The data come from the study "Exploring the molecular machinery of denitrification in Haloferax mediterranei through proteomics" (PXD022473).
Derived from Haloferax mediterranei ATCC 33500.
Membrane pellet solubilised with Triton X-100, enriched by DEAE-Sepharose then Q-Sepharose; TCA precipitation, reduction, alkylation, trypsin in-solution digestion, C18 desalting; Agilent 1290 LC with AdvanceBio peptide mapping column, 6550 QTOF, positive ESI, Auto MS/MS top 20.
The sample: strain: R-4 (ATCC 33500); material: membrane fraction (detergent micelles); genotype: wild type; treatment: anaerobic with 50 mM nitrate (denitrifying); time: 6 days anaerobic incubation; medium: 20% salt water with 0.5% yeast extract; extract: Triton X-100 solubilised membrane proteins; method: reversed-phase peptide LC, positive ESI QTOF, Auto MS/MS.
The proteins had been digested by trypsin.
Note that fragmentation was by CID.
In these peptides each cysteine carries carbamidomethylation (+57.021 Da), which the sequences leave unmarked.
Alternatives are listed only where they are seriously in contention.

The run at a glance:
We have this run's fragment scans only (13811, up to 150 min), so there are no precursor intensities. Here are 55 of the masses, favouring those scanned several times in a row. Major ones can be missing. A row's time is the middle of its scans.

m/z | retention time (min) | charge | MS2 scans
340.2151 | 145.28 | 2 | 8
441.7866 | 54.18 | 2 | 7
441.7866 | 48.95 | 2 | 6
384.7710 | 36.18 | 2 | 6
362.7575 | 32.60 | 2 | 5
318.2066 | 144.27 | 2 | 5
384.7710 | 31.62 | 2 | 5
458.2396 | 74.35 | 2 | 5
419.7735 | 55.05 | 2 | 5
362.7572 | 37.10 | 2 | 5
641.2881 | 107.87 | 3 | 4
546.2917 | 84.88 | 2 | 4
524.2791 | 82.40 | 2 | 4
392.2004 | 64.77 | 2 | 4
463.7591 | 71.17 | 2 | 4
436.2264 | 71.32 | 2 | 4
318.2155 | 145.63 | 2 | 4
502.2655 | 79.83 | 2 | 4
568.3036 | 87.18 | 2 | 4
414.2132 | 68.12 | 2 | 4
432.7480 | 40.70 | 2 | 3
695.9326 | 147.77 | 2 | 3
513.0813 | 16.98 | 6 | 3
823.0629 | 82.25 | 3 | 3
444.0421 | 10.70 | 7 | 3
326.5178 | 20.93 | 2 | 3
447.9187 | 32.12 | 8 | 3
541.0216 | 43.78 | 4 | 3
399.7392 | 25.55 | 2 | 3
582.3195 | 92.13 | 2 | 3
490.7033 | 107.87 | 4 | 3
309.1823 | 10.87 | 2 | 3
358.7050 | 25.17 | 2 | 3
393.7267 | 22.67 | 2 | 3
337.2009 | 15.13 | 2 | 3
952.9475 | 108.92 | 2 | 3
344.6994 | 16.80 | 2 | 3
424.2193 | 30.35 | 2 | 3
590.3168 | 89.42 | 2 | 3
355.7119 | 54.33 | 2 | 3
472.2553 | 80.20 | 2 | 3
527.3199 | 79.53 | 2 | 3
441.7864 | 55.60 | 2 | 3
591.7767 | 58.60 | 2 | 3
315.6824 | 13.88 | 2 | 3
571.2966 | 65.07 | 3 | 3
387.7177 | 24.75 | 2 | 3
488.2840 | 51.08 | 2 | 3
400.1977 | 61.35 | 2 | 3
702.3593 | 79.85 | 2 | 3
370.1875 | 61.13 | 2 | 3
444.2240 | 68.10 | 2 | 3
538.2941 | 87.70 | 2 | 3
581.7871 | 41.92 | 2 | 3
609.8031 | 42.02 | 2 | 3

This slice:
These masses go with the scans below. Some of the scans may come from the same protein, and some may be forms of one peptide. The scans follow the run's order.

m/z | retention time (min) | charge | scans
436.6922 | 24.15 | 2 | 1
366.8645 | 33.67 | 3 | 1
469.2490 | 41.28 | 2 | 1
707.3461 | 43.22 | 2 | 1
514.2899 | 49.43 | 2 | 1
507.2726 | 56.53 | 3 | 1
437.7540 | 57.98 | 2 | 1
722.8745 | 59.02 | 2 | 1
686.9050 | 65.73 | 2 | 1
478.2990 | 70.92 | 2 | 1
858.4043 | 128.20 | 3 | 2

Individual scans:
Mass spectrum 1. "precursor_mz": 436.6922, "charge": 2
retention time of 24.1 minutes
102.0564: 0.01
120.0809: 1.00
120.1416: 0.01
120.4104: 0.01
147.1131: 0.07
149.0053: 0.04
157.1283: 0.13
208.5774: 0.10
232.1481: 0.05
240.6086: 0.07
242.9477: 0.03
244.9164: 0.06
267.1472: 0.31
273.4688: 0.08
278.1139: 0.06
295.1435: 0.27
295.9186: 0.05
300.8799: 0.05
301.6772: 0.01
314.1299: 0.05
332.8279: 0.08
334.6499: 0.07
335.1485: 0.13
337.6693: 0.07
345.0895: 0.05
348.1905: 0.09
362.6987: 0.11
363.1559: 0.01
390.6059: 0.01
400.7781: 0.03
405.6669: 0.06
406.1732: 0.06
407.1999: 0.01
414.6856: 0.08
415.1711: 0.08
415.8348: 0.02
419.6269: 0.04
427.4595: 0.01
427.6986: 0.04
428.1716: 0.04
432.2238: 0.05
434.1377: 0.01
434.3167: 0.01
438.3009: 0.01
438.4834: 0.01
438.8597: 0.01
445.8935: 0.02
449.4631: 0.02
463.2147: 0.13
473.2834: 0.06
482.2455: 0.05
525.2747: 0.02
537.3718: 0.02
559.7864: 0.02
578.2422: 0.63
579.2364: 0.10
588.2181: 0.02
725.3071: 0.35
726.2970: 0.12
Assigned peaks:
147.11  y1+ +K
348.19  y4+ +GGS
463.21  y5+ +D
578.24  y6+ +D
725.31  y7+ +F
363.16  y7++
295.14  b2+ +FF
267.15  a2+
120.08  immonium F
Ranked matches: {"FFDDGGSK": 0.99}
Source protein: ABC-type D-xylose/L-arabinose transporter (ugpC3, I3R8K3)

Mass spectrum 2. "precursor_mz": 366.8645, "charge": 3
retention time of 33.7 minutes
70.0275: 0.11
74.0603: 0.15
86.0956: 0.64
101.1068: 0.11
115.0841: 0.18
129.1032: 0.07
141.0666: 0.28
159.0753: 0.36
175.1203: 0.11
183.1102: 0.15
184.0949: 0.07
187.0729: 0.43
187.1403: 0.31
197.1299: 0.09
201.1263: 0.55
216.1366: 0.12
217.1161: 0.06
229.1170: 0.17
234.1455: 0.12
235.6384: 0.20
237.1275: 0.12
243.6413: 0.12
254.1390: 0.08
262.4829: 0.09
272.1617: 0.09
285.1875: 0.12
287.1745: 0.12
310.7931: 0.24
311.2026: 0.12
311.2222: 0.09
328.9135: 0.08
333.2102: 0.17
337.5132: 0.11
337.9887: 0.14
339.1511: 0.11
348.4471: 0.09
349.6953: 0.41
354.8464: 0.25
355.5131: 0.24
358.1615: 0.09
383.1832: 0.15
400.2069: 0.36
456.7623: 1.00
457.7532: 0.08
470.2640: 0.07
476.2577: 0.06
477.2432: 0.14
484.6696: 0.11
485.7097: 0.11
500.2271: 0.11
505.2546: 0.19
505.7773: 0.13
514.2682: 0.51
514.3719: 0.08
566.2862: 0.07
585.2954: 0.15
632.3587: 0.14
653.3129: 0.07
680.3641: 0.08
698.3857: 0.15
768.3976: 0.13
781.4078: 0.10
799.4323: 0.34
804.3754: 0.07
Assigned peaks:
74.06  y1++ +K
234.15  y2+ +S
333.21  y3+ +V
470.26  y4+ +H
235.64  y4++
585.30  y5+ +D
698.39  y6+ +L
349.70  y6++
799.43  y7+ +T
456.76  y8++ +L
514.27  y9++ +D
187.07  b2+ +AD
129.10  y1-H2O+
216.14  y2-H2O+
217.12  y2-NH3+
680.36  y6-H2O+
781.41  y7-H2O+
159.08  a2+
272.16  a3+
229.12  internal DL
86.10  immonium L/I
101.11  immonium K
Ranked matches: {"ADLTLDHVSK": 0.99}
Source protein: ABC-type D-xylose/L-arabinose transporter (ugpC3, I3R8K3)

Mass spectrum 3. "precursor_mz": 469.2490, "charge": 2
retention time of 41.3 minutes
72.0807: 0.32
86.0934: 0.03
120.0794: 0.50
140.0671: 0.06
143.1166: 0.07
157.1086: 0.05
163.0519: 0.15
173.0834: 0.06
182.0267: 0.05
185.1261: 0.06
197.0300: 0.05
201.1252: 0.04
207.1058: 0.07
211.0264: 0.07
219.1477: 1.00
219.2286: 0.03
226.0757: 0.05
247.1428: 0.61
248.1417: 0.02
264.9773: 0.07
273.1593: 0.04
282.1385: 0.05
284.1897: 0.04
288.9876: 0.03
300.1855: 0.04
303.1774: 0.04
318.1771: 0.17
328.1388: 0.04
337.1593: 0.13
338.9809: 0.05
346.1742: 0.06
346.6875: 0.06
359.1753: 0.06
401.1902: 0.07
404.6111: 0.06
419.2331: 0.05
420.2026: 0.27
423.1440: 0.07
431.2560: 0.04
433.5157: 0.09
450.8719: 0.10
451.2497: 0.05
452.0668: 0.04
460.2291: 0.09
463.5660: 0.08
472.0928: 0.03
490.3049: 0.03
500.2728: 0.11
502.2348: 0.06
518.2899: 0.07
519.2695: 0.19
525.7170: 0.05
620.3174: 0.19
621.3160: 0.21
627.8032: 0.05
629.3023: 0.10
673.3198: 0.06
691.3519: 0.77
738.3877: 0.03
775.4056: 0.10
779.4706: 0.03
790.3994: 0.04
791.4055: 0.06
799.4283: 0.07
Assigned peaks:
420.20  y4+
519.27  y5+ +V
620.32  y6+ +T
691.35  y7+ +A
247.14  b2+ +FV
318.18  b3+ +A
419.23  b4+ +T
518.29  b5+ +V
157.11  y1-H2O+
502.23  y5-NH3+
219.15  a2+
72.08  immonium V
120.08  immonium F
Ranked matches: {"FVATVGGMR": 0.95}
Source protein: ABC-type D-xylose/L-arabinose transporter (ugpC3, I3R8K3)

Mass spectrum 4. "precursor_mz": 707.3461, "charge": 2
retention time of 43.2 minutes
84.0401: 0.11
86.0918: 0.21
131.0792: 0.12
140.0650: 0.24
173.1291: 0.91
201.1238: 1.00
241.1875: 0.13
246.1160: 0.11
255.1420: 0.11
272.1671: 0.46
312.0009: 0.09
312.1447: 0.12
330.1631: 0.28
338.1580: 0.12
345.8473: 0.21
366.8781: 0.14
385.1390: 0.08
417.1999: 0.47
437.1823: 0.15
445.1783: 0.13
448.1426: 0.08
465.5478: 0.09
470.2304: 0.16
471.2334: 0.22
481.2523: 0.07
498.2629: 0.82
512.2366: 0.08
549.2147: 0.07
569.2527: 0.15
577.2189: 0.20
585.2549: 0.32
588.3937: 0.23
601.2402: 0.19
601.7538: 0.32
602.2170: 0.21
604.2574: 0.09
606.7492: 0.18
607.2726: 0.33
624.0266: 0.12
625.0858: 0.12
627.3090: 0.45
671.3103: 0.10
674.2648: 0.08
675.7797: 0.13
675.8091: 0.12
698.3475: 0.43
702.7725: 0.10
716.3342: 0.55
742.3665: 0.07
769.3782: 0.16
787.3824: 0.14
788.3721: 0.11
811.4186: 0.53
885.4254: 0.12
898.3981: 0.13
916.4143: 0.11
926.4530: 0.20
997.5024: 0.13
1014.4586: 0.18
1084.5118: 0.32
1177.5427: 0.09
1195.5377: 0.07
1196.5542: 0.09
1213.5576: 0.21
Assigned peaks:
272.17  y2+ +PR
498.26  y4+ +PE
627.31  y5+ +E
698.35  y6+ +A
811.42  y7+ +L
926.45  y8+ +D
997.50  y9+ +A
1084.51  y10+ +S
1213.56  y11+ +E
607.27  y11++
201.12  b2+ +SL
330.16  b3+ +E
417.20  b4+ +S
716.33  b7+ +ADL
787.38  b8+ +A
916.41  b9+ +E
255.14  y2-NH3+
1195.54  y11-H2O+
1196.55  y11-NH3+
470.23  b5-H2O+
585.25  b6-H2O+
769.38  b8-H2O+
898.40  b9-H2O+
173.13  a2+
Ranked matches: {"SLESADLAEPEPR": 0.99}
Source protein: ABC-type D-xylose/L-arabinose transporter (ugpC3, I3R8K3)

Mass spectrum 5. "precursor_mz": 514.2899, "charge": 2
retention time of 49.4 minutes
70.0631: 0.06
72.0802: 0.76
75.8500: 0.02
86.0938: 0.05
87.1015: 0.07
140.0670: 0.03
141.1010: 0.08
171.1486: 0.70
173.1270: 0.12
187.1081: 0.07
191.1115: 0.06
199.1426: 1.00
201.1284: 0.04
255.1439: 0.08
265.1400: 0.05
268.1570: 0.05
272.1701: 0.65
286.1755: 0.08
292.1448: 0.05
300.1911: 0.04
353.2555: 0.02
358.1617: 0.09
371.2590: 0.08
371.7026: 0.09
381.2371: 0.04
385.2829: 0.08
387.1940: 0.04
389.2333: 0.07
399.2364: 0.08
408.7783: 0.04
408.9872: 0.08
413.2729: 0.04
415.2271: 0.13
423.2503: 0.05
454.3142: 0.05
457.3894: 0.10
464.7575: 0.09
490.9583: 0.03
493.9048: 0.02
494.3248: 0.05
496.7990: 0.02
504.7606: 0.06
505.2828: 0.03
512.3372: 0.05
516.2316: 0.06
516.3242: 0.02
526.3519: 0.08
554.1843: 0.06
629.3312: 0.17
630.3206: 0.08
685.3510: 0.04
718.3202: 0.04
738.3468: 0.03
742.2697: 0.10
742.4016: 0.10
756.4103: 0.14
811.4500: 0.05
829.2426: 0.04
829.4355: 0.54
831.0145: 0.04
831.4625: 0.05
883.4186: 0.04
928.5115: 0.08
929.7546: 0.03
Assigned peaks:
272.17  y2+ +PR
387.19  y3+ +D
516.23  y4+ +E
629.33  y5+ +I
742.40  y6+ +L
371.70  y6++
829.44  y7+ +S
415.23  y7++
928.51  y8+ +V
464.76  y8++
199.14  b2+ +VV
286.18  b3+ +S
512.34  b5+ +LI
756.41  b7+ +ED
255.14  y2-NH3+
494.32  b5-H2O+
171.15  a2+
505.28  prec-H2O++
187.11  internal VS
300.19  internal VSL
358.16  internal IED
413.27  internal VSLI
70.06  immonium P
72.08  immonium V
86.09  immonium L/I
Ranked matches: {"VVSLIEDPR": 0.99}
Source protein: Kef-type potassium channel protein (kchA, I3R3Q5)

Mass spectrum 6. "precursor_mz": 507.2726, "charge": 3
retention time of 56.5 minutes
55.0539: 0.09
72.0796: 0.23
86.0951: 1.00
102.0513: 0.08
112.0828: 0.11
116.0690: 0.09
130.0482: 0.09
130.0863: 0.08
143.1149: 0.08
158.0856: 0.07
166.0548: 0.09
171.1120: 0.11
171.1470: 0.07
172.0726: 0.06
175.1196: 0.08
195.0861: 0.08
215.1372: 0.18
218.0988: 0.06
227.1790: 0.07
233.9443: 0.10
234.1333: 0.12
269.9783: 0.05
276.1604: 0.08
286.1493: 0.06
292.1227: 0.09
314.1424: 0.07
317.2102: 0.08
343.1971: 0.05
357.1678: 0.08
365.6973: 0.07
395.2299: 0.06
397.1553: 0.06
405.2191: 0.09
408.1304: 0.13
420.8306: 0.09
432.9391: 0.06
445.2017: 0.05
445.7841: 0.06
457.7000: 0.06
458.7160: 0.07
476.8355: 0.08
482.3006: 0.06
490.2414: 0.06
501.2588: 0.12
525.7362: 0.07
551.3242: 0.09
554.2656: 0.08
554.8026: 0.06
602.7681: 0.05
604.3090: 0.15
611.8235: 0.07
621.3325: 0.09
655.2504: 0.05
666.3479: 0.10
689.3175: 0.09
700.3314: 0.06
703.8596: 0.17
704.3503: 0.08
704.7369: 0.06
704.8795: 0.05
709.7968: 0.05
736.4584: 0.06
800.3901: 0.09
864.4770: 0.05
Assigned peaks:
551.32  y5+
864.48  y8+ +ELA
703.86  y13++
171.11  b2+ +LG
130.09  y1-NH3+
666.35  y12-H2O++
395.23  b4-H2O+
86.10  immonium L/I
Ranked matches: {"LGELNEELAPHGLK": 0.90}
Source protein: D-lactate dehydrogenase (cytochrome) (glcD, I3R5I3)

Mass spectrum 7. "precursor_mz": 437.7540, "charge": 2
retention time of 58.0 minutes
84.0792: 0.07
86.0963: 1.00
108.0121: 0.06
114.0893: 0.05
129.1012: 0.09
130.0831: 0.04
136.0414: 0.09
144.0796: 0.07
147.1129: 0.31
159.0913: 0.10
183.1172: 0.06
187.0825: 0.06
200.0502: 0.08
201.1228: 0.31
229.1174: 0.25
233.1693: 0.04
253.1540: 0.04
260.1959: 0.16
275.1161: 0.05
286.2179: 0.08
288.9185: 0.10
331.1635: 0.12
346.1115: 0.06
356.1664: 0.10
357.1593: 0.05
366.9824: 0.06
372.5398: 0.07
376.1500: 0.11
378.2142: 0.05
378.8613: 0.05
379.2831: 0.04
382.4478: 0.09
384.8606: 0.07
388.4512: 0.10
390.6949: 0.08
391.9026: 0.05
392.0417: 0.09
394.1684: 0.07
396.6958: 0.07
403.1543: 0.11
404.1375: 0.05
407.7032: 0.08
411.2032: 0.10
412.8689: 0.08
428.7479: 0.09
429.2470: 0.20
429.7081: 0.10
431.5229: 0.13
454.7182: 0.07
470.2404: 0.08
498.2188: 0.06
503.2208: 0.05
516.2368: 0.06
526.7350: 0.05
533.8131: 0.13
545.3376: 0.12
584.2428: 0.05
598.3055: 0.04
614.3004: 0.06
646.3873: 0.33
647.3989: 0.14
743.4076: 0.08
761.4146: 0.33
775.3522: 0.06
Assigned peaks:
147.11  y1+ +K
260.20  y2+ +I
545.34  y4+ +WV
646.39  y5+ +T
761.41  y6+ +D
229.12  b2+ +LD
516.24  b4+ +TW
129.10  y1-H2O+
130.08  y1-NH3+
743.41  y6-H2O+
201.12  a2+
428.75  prec-H2O++
429.25  prec-NH3++
84.08  immonium K-NH3
86.10  immonium L/I
159.09  immonium W
Ranked matches: {"LDTWVIK": 0.99}
Source protein: RNA-free ribonuclease P (HFX_1122, I3R3M8)

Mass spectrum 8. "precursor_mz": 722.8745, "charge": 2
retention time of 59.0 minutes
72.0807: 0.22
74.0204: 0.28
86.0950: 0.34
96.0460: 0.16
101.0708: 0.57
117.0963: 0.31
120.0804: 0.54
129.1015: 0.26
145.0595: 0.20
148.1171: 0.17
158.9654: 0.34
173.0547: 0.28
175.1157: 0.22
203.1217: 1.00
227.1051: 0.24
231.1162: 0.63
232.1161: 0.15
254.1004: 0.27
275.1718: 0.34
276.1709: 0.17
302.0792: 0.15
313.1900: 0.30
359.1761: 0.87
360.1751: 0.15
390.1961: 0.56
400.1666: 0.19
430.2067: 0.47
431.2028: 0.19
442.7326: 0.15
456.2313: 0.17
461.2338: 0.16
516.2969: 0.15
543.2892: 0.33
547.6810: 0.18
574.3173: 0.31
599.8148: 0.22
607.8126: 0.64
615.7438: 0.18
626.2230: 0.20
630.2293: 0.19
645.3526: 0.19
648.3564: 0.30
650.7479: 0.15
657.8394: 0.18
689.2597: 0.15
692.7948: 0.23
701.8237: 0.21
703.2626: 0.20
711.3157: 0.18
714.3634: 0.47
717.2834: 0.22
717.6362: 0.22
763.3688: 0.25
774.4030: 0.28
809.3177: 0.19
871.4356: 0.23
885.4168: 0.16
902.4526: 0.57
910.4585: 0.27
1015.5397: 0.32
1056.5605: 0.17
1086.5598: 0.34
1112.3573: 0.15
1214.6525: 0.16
Assigned peaks:
275.17  y2+ +QK
390.20  y3+ +D
461.23  y4+ +A
574.32  y5+ +L
645.35  y6+ +A
774.40  y7+ +E
902.45  y8+ +Q
1015.54  y9+ +I
1086.56  y10+ +A
1214.65  y11+ +Q
607.81  y11++
231.12  b2+ +MV
359.18  b3+ +Q
430.21  b4+ +A
543.29  b5+ +I
871.44  b8+ +QEA
129.10  y1-H2O+
885.42  y8-NH3+
442.73  y8-H2O++
648.36  y12-H2O++
203.12  a2+
714.36  prec-NH3++
72.08  immonium V
86.10  immonium L/I
101.07  immonium Q
Ranked matches: {"MVQAIQEALADQK": 0.99}
Source protein: Extracellular solute binding protein (HFX_6191, I3RAQ4)

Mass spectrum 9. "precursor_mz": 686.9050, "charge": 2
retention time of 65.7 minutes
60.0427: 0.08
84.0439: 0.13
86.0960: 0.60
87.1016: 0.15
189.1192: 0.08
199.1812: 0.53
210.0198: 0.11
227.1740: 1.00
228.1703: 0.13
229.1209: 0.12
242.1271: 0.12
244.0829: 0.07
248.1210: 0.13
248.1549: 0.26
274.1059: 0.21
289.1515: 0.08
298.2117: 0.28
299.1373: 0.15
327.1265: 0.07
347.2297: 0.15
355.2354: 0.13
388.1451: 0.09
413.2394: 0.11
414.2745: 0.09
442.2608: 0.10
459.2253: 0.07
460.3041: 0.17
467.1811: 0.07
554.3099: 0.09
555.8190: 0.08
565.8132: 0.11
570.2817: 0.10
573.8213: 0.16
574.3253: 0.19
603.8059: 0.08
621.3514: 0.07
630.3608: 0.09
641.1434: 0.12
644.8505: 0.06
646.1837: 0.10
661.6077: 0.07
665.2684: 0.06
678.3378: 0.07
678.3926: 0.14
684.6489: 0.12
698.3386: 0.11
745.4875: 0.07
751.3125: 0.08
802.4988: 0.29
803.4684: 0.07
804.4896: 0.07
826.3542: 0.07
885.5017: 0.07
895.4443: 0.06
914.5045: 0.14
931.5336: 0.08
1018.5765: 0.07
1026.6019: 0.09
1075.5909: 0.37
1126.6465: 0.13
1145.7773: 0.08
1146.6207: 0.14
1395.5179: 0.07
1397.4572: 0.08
Assigned peaks:
347.23  y3+ +VTK
460.30  y4+ +I
745.49  y7+ +TLA
802.50  y8+ +G
931.53  y9+ +E
1018.58  y10+ +S
1075.59  y11+ +G
1146.62  y12+ +A
573.82  y12++
630.36  y13++ +L
227.17  b2+ +LL
298.21  b3+ +A
355.24  b4+ +G
442.26  b5+ +S
1026.60  b11+
914.50  y9-NH3+
621.35  y13-H2O++
199.18  a2+
678.39  prec-NH3++
84.04  immonium E-H2O
86.10  immonium L/I
574.33  y12++ isotope
Ranked matches: {"LLAGSEGTLAIVTK": 0.99}
Source protein: D-lactate dehydrogenase (cytochrome) (glcD, I3R5I3)

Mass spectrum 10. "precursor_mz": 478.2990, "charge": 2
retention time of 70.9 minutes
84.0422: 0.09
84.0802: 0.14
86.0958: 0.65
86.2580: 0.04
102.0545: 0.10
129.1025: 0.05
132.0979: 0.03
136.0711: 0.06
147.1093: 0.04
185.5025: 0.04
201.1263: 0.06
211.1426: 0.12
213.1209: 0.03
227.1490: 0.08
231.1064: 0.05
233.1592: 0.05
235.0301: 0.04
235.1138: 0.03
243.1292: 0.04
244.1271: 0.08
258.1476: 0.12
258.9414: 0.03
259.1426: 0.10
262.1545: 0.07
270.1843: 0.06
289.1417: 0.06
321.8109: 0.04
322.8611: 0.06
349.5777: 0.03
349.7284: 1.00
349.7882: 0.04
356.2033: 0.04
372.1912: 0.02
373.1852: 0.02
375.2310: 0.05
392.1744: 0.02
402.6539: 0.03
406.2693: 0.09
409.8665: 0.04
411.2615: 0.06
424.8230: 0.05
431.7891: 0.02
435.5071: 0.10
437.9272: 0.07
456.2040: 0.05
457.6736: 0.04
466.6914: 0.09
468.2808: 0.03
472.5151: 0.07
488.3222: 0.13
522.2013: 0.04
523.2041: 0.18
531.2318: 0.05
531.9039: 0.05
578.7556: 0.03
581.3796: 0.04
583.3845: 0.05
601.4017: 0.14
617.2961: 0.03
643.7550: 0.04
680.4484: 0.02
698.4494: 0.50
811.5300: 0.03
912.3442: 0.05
Assigned peaks:
262.15  y2+ +SR
375.23  y3+ +L
488.32  y4+ +L
601.40  y5+ +I
698.45  y6+ +P
349.73  y6++
811.53  y7+ +L
406.27  y7++
258.15  b3+ +SGL
468.28  b5+ +PI
583.38  y5-H2O+
680.45  y6-H2O+
211.14  internal LP
86.10  immonium L/I
Ranked matches: {"SGLPILLSR": 0.99}
Source protein: D-lactate dehydrogenase (cytochrome) (glcD, I3R5I3)

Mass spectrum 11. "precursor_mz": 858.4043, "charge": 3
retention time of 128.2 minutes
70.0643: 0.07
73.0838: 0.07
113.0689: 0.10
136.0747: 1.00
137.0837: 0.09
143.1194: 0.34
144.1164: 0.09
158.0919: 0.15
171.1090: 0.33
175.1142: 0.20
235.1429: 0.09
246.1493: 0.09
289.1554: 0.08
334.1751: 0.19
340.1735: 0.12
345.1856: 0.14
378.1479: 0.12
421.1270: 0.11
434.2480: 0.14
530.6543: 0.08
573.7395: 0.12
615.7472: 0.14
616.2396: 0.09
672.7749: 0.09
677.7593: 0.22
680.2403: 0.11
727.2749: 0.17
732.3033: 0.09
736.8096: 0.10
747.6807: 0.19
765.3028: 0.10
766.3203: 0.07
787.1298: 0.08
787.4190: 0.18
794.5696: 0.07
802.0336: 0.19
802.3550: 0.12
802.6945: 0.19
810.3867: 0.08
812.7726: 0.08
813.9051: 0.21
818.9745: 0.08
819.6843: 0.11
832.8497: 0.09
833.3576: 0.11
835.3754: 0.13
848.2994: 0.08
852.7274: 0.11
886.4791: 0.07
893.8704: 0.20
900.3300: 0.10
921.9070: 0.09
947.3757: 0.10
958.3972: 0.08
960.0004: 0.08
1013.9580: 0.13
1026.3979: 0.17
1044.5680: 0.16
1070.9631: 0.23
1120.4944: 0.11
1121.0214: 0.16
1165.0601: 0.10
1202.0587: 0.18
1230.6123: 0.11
Assigned peaks: nothing assigned
Ranked matches: no confident match

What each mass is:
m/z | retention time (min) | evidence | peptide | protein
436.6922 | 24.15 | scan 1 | FFDDGGSK | ugpC3
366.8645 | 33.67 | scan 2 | ADLTLDHVSK | ugpC3
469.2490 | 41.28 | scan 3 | FVATVGGMR | ugpC3
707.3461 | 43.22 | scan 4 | SLESADLAEPEPR | ugpC3
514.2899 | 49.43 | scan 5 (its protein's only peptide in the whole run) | VVSLIEDPR | kchA (rests on one peptide)
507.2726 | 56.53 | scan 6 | LGELNEELAPHGLK | glcD
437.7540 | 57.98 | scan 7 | LDTWVIK | RNA-free ribonuclease P (I3R3M8)
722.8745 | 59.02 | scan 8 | MVQAIQEALADQK | Extracellular solute binding protein (I3RAQ4)
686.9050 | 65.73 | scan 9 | LLAGSEGTLAIVTK | glcD
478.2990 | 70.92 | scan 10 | SGLPILLSR | glcD
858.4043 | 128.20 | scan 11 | unassigned | -

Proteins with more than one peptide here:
- Scans 1, 2, 3 and 4: 4 peptides of ABC-type D-xylose/L-arabinose transporter (ugpC3, I3R8K3). These scans cover residues 2-19, 326-334 and 366-378 of its 379 residues.
- Scans 6, 9 and 10: 3 peptides of D-lactate dehydrogenase (cytochrome) (glcD, I3R5I3). These scans cover residues 136-149, 286-299 and 440-448 of its 1026 residues.